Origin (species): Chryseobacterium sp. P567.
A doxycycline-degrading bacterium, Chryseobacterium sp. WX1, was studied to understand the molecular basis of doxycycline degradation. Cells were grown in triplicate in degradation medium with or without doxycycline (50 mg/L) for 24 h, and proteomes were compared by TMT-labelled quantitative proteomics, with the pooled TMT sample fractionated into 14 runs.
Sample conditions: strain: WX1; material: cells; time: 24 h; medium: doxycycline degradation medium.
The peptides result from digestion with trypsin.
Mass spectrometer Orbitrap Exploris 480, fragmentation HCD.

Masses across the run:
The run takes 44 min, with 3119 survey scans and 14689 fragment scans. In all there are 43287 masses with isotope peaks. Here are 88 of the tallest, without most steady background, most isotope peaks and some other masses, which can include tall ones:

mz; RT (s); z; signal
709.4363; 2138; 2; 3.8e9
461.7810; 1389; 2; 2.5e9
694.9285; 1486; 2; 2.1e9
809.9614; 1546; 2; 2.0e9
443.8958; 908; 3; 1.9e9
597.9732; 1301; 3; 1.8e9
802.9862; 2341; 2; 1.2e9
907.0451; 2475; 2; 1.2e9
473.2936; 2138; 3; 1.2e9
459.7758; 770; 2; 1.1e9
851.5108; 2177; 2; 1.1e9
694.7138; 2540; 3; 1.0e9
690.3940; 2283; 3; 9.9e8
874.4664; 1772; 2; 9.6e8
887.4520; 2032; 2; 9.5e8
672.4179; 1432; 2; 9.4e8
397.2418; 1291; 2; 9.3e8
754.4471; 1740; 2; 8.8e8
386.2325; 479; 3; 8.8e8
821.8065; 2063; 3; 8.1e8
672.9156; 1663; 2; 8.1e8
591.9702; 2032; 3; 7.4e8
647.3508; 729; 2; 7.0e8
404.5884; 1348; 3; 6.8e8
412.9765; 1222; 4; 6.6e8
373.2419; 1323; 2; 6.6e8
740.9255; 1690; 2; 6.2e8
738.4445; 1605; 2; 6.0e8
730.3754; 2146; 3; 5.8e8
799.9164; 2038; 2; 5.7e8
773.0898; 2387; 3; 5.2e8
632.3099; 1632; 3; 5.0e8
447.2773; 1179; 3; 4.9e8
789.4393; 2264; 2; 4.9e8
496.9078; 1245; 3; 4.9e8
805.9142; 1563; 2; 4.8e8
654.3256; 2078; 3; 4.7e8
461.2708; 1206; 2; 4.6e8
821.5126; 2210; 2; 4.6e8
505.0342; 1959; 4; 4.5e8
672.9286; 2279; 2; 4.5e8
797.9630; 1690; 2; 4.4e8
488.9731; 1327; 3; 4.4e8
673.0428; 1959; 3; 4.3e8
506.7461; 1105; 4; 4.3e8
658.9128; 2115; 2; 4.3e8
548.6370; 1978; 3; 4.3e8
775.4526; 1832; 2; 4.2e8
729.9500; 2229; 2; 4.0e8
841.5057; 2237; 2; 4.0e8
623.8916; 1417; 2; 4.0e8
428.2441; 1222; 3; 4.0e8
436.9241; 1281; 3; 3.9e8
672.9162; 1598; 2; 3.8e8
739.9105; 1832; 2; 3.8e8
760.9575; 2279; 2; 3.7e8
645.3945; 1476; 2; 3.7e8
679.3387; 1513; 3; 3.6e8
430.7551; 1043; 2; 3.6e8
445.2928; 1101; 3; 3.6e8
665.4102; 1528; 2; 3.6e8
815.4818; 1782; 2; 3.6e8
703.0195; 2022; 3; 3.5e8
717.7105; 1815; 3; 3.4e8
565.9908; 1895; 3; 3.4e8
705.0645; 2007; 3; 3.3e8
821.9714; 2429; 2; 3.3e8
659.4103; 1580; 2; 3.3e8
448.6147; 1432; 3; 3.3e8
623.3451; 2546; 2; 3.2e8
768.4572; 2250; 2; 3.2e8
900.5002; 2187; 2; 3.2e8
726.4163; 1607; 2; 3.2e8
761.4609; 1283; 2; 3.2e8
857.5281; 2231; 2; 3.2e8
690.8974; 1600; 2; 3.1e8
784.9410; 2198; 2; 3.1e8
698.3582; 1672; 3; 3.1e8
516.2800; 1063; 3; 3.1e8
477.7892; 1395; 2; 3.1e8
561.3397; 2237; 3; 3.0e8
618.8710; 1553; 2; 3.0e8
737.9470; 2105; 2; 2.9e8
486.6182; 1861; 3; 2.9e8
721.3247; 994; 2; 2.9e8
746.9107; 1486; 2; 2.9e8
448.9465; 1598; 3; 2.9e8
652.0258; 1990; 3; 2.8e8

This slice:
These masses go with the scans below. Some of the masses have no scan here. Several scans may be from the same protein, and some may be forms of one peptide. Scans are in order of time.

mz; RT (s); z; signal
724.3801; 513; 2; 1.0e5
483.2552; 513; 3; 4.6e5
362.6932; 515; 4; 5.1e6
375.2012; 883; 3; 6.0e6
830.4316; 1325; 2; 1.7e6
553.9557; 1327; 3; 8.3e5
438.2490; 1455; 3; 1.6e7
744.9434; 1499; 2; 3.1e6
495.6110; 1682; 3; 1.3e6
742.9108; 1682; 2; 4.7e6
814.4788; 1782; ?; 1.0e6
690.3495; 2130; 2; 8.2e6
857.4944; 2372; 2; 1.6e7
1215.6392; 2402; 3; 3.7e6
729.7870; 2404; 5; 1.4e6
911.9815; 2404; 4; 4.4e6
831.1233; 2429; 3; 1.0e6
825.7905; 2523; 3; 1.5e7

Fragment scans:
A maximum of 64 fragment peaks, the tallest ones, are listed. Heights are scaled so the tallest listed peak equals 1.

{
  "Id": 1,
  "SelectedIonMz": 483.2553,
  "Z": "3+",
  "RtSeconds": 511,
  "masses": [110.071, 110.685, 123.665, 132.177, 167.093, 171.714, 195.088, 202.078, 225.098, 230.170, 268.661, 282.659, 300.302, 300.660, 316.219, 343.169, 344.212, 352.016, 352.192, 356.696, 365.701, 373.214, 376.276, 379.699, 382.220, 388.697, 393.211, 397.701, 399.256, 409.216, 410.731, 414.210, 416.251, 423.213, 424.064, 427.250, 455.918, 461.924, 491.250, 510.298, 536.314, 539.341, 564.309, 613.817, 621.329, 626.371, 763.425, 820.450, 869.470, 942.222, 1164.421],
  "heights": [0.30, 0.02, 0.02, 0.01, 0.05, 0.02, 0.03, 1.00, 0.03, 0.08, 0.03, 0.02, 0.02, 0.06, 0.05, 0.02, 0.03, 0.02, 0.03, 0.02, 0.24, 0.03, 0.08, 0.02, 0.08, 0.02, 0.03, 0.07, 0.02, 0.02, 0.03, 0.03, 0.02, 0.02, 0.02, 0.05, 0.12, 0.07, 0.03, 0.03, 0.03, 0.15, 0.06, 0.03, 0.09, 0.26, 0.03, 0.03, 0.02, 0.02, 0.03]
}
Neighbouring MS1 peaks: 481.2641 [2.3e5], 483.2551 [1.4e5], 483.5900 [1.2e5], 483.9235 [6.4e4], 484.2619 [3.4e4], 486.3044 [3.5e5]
Peak identities:
* 376.276 = y1
* 539.341 = y2
* 626.371 = y3
* 763.425 = y4
* 382.220 = y4++
* 820.450 = y5
* 410.731 = y5++
* 344.212 = b1
* 491.250 = b2
* 343.169 = b4++
* 373.214 = y4-H2O++
* 427.250 = b2-CH4SO
* 564.309 = b3-CH4SO
* 621.329 = b4-CH4SO
* 316.219 = a1
* 461.924 = precursor-CH4SO+++
* 110.071 = Imm-H
* 230.170 = whole tag
Hits: {"(+229.16)-NM(+15.99)HGHSYK(+229.16)": "99%"}
From: 6-carboxy-5,6,7,8-tetrahydropterin synthase (EU348_05660, A0A411DK12, Chryseobacterium indologenes)

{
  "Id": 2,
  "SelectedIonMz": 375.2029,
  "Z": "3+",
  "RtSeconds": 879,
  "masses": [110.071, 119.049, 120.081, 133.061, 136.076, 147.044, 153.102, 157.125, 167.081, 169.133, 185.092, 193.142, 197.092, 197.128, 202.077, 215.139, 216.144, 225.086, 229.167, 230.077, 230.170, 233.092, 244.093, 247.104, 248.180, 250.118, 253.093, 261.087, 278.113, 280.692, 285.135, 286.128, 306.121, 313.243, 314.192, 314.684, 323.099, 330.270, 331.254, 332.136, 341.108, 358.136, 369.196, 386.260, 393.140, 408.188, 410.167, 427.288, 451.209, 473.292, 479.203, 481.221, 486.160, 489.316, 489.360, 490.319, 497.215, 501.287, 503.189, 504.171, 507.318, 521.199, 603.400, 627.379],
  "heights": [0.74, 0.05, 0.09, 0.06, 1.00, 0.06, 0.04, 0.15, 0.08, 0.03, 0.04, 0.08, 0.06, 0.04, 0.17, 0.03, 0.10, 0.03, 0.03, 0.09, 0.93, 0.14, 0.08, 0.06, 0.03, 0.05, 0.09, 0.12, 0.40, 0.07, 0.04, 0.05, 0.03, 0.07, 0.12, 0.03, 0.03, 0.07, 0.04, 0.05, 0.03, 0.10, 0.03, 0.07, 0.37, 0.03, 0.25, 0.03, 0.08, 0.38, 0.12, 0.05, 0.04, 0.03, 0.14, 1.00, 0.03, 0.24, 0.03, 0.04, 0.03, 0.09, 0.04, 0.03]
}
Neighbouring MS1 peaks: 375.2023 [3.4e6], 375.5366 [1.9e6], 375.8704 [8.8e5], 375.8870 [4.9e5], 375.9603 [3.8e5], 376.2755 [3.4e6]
Peak identities:
* 490.319 = y2
* 603.400 = y3
* 278.113 = b2
* 393.140 = b3
* 521.199 = b4
* 473.292 = y2-NH3
* 261.087 = b2-NH3
* 503.189 = b4-H2O
* 504.171 = b4-NH3
* 250.118 = a2
* 369.196 = precursor-H2O+++
* 230.077 = internal ND
* 244.093 = internal DQ
* 358.136 = internal NDQ
* 136.076 = Imm-Y
* 230.170 = whole tag
Hits: {"YNDQLNK(+229.16)": "85%"}
From: Gliding motility protein GldL (gldL, A0A1Z3W8F2, Chryseobacterium indologenes)

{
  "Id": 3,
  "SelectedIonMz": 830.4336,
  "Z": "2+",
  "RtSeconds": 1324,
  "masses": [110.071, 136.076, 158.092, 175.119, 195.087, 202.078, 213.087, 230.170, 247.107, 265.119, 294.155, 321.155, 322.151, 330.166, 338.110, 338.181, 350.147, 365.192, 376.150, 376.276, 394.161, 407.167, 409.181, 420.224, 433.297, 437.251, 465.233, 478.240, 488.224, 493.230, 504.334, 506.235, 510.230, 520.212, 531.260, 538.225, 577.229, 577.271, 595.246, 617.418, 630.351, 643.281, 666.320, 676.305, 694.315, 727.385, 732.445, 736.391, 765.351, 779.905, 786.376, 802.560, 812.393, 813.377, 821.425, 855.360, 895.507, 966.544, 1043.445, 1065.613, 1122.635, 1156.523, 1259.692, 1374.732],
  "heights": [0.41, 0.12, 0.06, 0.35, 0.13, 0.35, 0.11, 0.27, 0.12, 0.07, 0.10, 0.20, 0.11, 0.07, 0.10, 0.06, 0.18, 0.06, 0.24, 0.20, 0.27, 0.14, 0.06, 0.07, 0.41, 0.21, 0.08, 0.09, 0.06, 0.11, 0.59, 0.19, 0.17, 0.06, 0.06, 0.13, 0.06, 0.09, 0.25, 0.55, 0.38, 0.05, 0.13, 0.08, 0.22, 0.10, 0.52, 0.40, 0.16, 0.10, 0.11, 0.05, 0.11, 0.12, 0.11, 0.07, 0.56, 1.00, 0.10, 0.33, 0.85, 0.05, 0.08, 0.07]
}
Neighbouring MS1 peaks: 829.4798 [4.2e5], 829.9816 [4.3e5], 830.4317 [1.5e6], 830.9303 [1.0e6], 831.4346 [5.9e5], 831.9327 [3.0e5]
Peak identities:
* 376.276 = y1
* 433.297 = y2
* 504.334 = y3
* 617.418 = y4
* 732.445 = y5
* 895.507 = y6
* 966.544 = y7
* 1065.613 = y8
* 1122.635 = y9
* 1259.692 = y10
* 630.351 = y10++
* 1374.732 = y11
* 736.391 = y12++
* 779.905 = y13++
* 538.225 = b5
* 595.246 = b6
* 694.315 = b7
* 765.351 = b8
* 1043.445 = b10
* 1156.523 = b11
* 727.385 = y12-H2O++
* 520.212 = b5-H2O
* 676.305 = b7-H2O
* 510.230 = a5
* 666.320 = a7
* 821.425 = precursor-H2O++
* 195.087 = internal HG
* 213.087 = internal PD
* 294.155 = internal HGV
* 350.147 = internal PDH
* 365.192 = internal HGVA
* 407.167 = internal PDHG
* 409.181 = internal DHGV
* 506.235 = internal PDHGV
* 577.271 = internal PDHGVA
* 110.071 = Imm-H
* 136.076 = Imm-Y
* 230.170 = whole tag
Hits: {"TSPDHGVAYDIAGK(+229.16)": "99%"}
From: 4-hydroxythreonine-4-phosphate dehydrogenase PdxA (pdxA, A0AAD1DVW7, Chryseobacterium indologenes)

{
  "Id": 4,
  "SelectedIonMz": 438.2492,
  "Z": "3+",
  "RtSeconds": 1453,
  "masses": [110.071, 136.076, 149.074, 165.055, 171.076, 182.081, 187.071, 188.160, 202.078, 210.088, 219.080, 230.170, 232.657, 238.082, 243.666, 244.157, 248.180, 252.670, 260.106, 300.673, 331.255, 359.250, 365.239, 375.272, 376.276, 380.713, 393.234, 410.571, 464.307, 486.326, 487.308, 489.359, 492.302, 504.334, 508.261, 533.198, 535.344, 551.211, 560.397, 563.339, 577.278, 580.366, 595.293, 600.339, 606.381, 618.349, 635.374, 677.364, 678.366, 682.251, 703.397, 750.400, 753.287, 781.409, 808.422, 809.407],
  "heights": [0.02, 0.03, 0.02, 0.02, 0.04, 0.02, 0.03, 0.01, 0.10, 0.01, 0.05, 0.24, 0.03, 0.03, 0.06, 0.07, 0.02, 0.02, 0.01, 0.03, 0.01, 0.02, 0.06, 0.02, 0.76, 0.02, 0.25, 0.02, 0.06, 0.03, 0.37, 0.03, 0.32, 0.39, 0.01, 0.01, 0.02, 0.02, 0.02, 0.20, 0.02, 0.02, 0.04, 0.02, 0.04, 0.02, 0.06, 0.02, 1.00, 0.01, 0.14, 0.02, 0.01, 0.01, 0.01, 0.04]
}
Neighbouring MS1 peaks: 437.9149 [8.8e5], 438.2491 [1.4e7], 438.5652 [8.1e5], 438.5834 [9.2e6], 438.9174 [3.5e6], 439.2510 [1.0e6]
Peak identities:
* 376.276 = y1
* 504.334 = y2
* 252.670 = y2++
* 635.374 = y3
* 750.400 = y4
* 393.234 = b1
* 492.302 = b2
* 563.339 = b3
* 678.366 = b4
* 809.407 = b5
* 359.250 = y1-NH3
* 486.326 = y2-H2O
* 487.308 = y2-NH3
* 244.157 = y2-NH3++
* 618.349 = y3-NH3
* 365.239 = a1
* 464.307 = a2
* 535.344 = a3
* 781.409 = a5
* 187.071 = internal AD
* 260.106 = internal MQ
* 136.076 = Imm-Y
* 230.170 = whole tag
Hits: {"(+229.16)-YVADMQK(+229.16)": "98%"}
From: Gliding motility protein GldL (gldL, A0A1Z3W8F2, Chryseobacterium indologenes)

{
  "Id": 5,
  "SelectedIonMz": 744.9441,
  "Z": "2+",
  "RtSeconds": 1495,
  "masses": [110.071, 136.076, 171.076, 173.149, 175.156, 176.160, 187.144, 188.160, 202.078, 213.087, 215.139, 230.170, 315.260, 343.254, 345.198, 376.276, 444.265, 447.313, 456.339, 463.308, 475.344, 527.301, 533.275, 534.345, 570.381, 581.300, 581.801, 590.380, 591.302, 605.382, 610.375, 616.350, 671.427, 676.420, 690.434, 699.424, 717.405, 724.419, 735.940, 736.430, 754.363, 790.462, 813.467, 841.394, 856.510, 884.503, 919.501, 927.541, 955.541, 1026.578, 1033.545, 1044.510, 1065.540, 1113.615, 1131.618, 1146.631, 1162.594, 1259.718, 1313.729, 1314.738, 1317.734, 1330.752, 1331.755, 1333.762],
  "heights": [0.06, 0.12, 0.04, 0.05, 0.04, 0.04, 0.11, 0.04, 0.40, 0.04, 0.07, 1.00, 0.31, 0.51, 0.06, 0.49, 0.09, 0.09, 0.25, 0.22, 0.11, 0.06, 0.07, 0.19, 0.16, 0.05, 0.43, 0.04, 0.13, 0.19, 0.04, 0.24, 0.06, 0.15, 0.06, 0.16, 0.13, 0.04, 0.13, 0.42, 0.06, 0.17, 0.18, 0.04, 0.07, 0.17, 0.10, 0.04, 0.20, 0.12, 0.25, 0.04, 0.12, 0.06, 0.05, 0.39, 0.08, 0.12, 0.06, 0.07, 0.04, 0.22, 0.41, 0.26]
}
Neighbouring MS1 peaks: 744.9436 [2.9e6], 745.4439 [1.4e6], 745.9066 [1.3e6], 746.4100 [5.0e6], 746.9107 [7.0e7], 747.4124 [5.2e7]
Peak identities:
* 376.276 = y1
* 463.308 = y2
* 534.345 = y3
* 605.382 = y4
* 676.420 = y5
* 790.462 = y6
* 919.501 = y7
* 1033.545 = y8
* 1146.631 = y9
* 343.254 = b1
* 456.339 = b2
* 570.381 = b3
* 699.424 = b4
* 813.467 = b5
* 884.503 = b6
* 955.541 = b7
* 1026.578 = b8
* 1113.615 = b9
* 315.260 = a1
* 671.427 = a4
* 856.510 = a6
* 927.541 = a7
* 735.940 = precursor-H2O++
* 736.430 = precursor-NH3++
* 230.170 = whole tag
Hits: {"(+229.16)-ILNENAAASK(+229.16)": "99%"}
From: a variant or close relative of Efflux RND transporter periplasmic adaptor subunit (EU348_22140, A0A411DTL4, Chryseobacterium indologenes)

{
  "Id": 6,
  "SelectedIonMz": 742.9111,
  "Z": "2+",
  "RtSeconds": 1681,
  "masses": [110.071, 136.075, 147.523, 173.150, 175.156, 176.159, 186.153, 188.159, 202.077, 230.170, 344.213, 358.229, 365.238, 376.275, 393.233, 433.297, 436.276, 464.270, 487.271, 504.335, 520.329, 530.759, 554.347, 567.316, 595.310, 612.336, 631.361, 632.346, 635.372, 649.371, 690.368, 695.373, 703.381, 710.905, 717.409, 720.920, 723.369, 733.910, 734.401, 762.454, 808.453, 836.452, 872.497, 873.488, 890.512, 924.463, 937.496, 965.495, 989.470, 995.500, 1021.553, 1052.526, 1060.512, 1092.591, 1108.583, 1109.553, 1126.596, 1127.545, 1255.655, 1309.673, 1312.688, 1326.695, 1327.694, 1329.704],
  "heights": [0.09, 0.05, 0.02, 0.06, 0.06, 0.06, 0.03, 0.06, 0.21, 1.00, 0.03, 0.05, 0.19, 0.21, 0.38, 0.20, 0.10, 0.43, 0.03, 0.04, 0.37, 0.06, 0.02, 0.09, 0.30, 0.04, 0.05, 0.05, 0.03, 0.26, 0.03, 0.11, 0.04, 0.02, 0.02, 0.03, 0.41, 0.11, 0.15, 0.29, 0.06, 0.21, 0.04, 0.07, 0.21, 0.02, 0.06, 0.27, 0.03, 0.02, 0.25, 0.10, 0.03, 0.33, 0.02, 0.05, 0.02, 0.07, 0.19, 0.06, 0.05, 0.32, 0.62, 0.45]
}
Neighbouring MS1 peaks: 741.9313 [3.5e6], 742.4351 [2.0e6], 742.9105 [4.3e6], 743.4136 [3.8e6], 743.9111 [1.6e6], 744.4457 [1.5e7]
Peak identities:
* 376.275 = y1
* 433.297 = y2
* 520.329 = y3
* 649.371 = y4
* 762.454 = y5
* 890.512 = y6
* 1021.553 = y7
* 1092.591 = y8
* 393.233 = b1
* 464.270 = b2
* 595.310 = b3
* 723.369 = b4
* 836.452 = b5
* 965.495 = b6
* 1052.526 = b7
* 1109.553 = b8
* 631.361 = y4-H2O
* 632.346 = y4-NH3
* 872.497 = y6-H2O
* 873.488 = y6-NH3
* 365.238 = a1
* 436.276 = a2
* 567.316 = a3
* 695.373 = a4
* 808.453 = a5
* 937.496 = a6
* 733.910 = precursor-H2O++
* 734.401 = precursor-NH3++
* 136.075 = Imm-Y
* 230.170 = whole tag
Hits: {"(+229.16)-YAMQLESGK(+229.16)": "99%"}
From: Gliding motility protein GldL (gldL, A0A1Z3W8F2, Chryseobacterium indologenes)

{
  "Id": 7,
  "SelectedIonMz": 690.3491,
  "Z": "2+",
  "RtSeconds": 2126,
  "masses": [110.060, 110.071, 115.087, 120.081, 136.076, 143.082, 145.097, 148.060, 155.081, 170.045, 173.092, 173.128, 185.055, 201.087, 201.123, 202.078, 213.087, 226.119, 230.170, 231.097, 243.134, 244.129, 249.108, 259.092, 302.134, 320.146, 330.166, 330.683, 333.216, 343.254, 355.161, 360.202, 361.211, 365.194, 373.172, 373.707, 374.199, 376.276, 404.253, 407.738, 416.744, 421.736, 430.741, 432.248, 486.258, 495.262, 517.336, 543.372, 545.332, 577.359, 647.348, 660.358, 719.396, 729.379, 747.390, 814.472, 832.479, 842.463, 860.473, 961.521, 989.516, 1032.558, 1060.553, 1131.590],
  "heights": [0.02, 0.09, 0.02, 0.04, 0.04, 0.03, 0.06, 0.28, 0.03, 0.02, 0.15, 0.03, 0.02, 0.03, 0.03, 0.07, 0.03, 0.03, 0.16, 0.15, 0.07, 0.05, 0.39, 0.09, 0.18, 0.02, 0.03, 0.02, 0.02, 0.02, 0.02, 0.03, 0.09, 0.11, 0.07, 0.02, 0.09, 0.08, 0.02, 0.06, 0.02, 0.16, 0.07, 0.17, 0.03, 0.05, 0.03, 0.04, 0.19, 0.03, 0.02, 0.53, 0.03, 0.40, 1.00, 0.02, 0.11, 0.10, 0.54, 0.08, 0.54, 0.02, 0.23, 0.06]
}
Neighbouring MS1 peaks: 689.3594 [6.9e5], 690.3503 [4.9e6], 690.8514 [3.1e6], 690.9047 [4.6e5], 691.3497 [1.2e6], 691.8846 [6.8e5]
Peak identities:
* 148.060 = y1
* 249.108 = y2
* 320.146 = y3
* 361.211 = b1
* 432.248 = b2
* 545.332 = b3
* 660.358 = b4
* 747.390 = b5
* 860.473 = b6
* 989.516 = b7
* 1060.553 = b8
* 1131.590 = b9
* 231.097 = y2-H2O
* 302.134 = y3-H2O
* 373.172 = y4-H2O
* 729.379 = b5-H2O
* 842.463 = b6-H2O
* 333.216 = a1
* 404.253 = a2
* 517.336 = a3
* 719.396 = a5
* 832.479 = a6
* 961.521 = a7
* 1032.558 = a8
* 115.087 = internal AA-CO
* 143.082 = internal AA
* 145.097 = internal AT-CO
* 155.081 = internal AT-H2O
* 173.092 = internal AT
* 173.128 = internal SL-CO
* 201.087 = internal EA
* 201.123 = internal SL
* 226.119 = internal AAT-H2O
* 243.134 = internal LE
* 244.129 = internal AAT
* 330.166 = internal SLE
* 230.170 = whole tag
Hits: {"(+229.16)-MAIDSLEAATE": "99%"}
From: 4-hydroxythreonine-4-phosphate dehydrogenase PdxA (pdxA, A0AAD1DVW7, Chryseobacterium indologenes)

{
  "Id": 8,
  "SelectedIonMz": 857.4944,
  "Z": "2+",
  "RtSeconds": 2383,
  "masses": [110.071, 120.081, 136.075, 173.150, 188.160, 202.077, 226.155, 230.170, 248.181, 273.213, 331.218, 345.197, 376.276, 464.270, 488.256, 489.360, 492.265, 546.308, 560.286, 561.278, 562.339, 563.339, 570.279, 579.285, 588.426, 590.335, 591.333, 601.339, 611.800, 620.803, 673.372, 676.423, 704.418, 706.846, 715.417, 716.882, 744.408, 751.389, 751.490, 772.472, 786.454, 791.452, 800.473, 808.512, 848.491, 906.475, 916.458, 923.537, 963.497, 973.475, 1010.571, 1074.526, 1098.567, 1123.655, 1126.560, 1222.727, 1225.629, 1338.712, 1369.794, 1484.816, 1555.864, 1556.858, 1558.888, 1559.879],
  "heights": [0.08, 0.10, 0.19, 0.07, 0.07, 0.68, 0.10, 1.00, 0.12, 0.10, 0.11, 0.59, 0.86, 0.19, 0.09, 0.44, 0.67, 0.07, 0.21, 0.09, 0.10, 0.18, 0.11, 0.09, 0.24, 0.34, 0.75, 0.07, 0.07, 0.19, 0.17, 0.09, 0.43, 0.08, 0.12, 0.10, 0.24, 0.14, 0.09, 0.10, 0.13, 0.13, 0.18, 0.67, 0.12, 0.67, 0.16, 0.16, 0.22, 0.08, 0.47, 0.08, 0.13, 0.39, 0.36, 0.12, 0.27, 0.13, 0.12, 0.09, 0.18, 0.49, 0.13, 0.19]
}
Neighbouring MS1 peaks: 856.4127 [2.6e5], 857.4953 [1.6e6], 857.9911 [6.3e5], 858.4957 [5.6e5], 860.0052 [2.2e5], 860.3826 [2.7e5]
Peak identities:
* 376.276 = y1
* 489.360 = y2
* 588.426 = y3
* 751.490 = y4
* 808.512 = y5
* 923.537 = y6
* 1010.571 = y7
* 1123.655 = y8
* 1222.727 = y9
* 1369.794 = y10
* 345.197 = b1
* 492.265 = b2
* 591.333 = b3
* 704.418 = b4
* 791.452 = b5
* 906.475 = b6
* 963.497 = b7
* 1126.560 = b8
* 1225.629 = b9
* 1338.712 = b10
* 464.270 = a2
* 563.339 = a3
* 676.423 = a4
* 1098.567 = a8
* 848.491 = precursor-H2O++
* 120.081 = Imm-F
* 136.075 = Imm-Y
* 230.170 = whole tag
Hits: {"(+229.16)-DFVLSDGYVLK(+229.16)": "99%"}
From: Ribonuclease Z (rnz, A0AAD0Z3C1, Chryseobacterium indologenes)

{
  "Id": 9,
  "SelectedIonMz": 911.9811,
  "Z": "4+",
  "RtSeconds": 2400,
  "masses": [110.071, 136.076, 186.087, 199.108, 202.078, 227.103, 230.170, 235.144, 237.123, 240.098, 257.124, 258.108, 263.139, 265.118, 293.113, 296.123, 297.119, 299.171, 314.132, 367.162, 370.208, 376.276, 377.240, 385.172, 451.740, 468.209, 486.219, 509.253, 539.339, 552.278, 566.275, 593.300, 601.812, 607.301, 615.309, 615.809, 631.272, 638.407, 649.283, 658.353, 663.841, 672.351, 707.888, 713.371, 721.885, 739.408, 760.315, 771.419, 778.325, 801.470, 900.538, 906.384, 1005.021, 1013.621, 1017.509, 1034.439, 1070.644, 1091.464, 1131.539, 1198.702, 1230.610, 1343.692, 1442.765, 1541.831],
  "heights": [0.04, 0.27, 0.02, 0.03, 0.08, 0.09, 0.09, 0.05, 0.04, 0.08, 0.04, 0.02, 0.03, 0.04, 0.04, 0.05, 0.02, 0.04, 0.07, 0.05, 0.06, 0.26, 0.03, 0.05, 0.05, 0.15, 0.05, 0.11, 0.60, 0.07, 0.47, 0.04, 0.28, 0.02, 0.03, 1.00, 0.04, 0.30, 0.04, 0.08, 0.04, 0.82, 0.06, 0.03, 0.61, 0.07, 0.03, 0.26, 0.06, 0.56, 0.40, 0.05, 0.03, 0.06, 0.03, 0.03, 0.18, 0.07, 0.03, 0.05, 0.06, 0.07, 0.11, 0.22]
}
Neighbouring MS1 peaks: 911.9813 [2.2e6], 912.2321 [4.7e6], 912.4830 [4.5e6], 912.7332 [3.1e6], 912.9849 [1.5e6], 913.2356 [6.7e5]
Peak identities:
* 376.276 = y1
* 539.339 = y2
* 638.407 = y3
* 801.470 = y4
* 900.538 = y5
* 1013.621 = y6
* 1070.644 = y7
* 1198.702 = y8
* 377.240 = b1
* 739.408 = b4
* 370.208 = b4++
* 451.740 = b5++
* 509.253 = b6++
* 1131.539 = b7
* 566.275 = b7++
* 1230.610 = b8
* 615.809 = b8++
* 1343.692 = b9
* 672.351 = b9++
* 1442.765 = b10
* 721.885 = b10++
* 1541.831 = b11
* 771.419 = b11++
* 607.301 = b8-NH3++
* 663.841 = b9-NH3++
* 713.371 = b10-NH3++
* 1005.021 = b16-H2O++
* 186.087 = internal QG
* 199.108 = internal PE-CO
* 227.103 = internal PE
* 235.144 = internal VY-CO
* 237.123 = internal TY-CO
* 240.098 = internal EQ-H2O
* 257.124 = internal QQ
* 258.108 = internal EQ
* 263.139 = internal VY
* 265.118 = internal TY
* 293.113 = internal YE
* 296.123 = internal PES-H2O
* 299.171 = internal QGI
* 314.132 = internal PES
* 385.172 = internal PESA
* 486.219 = internal PESAT
* 649.283 = internal PESATY
* 110.071 = Imm-H
* 136.076 = Imm-Y
* 230.170 = whole tag
Hits: {"(+229.16)-FPQHYDNVLVVPESATYEQQGIVYVYK(+229.16)": "99%"}
From: Efflux RND transporter periplasmic adaptor subunit (EU348_22140, A0A411DTL4, Chryseobacterium indologenes)

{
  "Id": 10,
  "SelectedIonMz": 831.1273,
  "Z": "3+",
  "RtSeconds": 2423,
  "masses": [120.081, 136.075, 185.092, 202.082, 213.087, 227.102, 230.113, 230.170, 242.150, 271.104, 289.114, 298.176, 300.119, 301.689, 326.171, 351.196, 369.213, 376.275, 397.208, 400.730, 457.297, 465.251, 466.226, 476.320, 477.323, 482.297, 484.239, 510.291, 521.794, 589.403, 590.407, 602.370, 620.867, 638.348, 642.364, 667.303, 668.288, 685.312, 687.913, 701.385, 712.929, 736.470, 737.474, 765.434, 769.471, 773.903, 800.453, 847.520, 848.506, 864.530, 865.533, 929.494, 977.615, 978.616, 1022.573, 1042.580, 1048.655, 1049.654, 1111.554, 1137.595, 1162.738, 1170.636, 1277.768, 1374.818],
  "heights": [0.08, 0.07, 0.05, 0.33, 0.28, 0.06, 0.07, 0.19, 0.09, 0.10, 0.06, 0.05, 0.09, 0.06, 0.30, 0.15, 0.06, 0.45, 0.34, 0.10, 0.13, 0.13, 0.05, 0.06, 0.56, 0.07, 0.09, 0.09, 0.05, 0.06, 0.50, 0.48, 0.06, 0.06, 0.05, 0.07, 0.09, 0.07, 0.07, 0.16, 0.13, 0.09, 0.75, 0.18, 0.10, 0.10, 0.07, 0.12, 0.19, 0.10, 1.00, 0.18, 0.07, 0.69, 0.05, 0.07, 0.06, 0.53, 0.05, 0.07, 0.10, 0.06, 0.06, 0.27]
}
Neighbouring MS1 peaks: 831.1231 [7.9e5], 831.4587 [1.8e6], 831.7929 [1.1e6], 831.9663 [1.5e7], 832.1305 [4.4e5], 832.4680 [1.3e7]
Peak identities:
* 376.275 = y1
* 602.370 = y3
* 301.689 = y3++
* 765.434 = y4
* 1022.573 = y7
* 457.297 = b2
* 701.385 = b4
* 800.453 = b5
* 929.494 = b6
* 1042.580 = b7
* 1170.636 = b8
* 136.075 = Imm-Y
* 230.170 = whole tag
Hits: {"(+229.16)-NLPM(+15.99)VELQLANGSLYPEK(+229.16) isolated at M+1": "80%", "(+229.16)-NLPM(+15.99)VELQLAN(+0.98)GSLYPEK(+229.16)": "20%"}
From: Efflux RND transporter periplasmic adaptor subunit (EU348_22140, A0A411DTL4, Chryseobacterium indologenes)

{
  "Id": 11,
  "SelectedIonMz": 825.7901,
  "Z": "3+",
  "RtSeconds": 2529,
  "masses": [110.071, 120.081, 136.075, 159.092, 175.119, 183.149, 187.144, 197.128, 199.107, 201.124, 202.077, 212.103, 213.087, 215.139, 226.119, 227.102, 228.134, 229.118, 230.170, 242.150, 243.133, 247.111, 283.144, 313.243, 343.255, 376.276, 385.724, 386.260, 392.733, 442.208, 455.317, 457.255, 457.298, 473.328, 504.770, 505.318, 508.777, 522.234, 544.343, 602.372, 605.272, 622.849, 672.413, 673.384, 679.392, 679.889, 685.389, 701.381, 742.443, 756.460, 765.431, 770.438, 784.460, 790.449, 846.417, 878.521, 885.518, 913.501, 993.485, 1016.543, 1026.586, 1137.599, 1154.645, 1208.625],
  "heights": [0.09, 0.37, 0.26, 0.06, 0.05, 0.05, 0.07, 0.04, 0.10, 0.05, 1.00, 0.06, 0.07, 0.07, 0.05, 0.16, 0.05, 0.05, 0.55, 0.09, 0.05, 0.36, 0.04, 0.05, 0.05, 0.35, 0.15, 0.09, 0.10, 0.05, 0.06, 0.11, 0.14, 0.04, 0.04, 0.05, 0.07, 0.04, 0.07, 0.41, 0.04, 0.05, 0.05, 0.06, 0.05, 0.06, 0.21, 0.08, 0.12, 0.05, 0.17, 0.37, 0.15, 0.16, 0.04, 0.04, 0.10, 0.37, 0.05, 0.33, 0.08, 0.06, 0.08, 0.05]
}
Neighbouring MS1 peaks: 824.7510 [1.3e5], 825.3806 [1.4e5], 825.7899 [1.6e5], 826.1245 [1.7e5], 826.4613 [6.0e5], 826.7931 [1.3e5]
Peak identities:
* 376.276 = y1
* 505.318 = y2
* 602.372 = y3
* 765.431 = y4
* 878.521 = y5
* 1137.599 = y8
* 457.298 = b2
* 685.389 = b4
* 784.460 = b5
* 913.501 = b6
* 1026.586 = b7
* 1154.645 = b8
* 756.460 = a5
* 136.075 = Imm-Y
* 230.170 = whole tag
Hits: {"(+229.16)-NLPMVELQLAN(+0.98)GSLYPEK(+229.16)": "90%"}
From: Efflux RND transporter periplasmic adaptor subunit (EU348_22140, A0A411DTL4, Chryseobacterium indologenes)

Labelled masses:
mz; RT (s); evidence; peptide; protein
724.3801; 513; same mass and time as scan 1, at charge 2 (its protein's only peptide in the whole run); (+229.16)-NM(+15.99)HGHSYK(+229.16); 6-carboxy-5,6,7,8-tetrahydropterin synthase (A0A411DK12) (rests on one peptide)
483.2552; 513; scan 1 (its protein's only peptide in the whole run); (+229.16)-NM(+15.99)HGHSYK(+229.16); 6-carboxy-5,6,7,8-tetrahydropterin synthase (A0A411DK12) (rests on one peptide)
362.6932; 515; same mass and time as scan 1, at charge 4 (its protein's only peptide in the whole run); (+229.16)-NM(+15.99)HGHSYK(+229.16); 6-carboxy-5,6,7,8-tetrahydropterin synthase (A0A411DK12) (rests on one peptide)
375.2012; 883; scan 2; YNDQLNK(+229.16); gldL
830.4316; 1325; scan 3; TSPDHGVAYDIAGK(+229.16); pdxA
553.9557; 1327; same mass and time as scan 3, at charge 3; TSPDHGVAYDIAGK(+229.16); pdxA
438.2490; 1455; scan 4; (+229.16)-YVADMQK(+229.16); gldL
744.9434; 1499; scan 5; (+229.16)-ILNENAAASK(+229.16); a variant or close relative of Efflux RND transporter periplasmic adaptor subunit (A0A411DTL4)
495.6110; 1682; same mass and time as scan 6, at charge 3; (+229.16)-YAMQLESGK(+229.16); gldL
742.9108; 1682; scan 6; (+229.16)-YAMQLESGK(+229.16); gldL
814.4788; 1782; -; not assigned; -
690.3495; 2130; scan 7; (+229.16)-MAIDSLEAATE; pdxA
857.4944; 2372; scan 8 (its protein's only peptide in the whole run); (+229.16)-DFVLSDGYVLK(+229.16); rnz (rests on one peptide)
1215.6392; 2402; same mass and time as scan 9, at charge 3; (+229.16)-FPQHYDNVLVVPESATYEQQGIVYVYK(+229.16); Efflux RND transporter periplasmic adaptor subunit (A0A411DTL4)
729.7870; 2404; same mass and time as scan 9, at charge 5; (+229.16)-FPQHYDNVLVVPESATYEQQGIVYVYK(+229.16); Efflux RND transporter periplasmic adaptor subunit (A0A411DTL4)
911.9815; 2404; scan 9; (+229.16)-FPQHYDNVLVVPESATYEQQGIVYVYK(+229.16); Efflux RND transporter periplasmic adaptor subunit (A0A411DTL4)
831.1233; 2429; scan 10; (+229.16)-NLPM(+15.99)VELQLANGSLYPEK(+229.16) isolated at M+1 (uncertain); Efflux RND transporter periplasmic adaptor subunit (A0A411DTL4)
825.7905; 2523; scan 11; (+229.16)-NLPMVELQLAN(+0.98)GSLYPEK(+229.16); Efflux RND transporter periplasmic adaptor subunit (A0A411DTL4)

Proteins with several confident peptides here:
- Scans 2, 4 and 6: 3 peptides of Gliding motility protein GldL (gldL, A0A1Z3W8F2, Chryseobacterium indologenes). These scans cover residues 154-160, 172-180 and 189-195 of its 230 residues.
- Scans 3 and 7: 2 peptides of 4-hydroxythreonine-4-phosphate dehydrogenase PdxA (pdxA, A0AAD1DVW7, Chryseobacterium indologenes). These scans cover residues 100-110 and 296-309 of its 363 residues.
- Scans 5, 9, 10 and 11: 3 peptides of Efflux RND transporter periplasmic adaptor subunit (EU348_22140, A0A411DTL4, Chryseobacterium indologenes) or of its close relatives.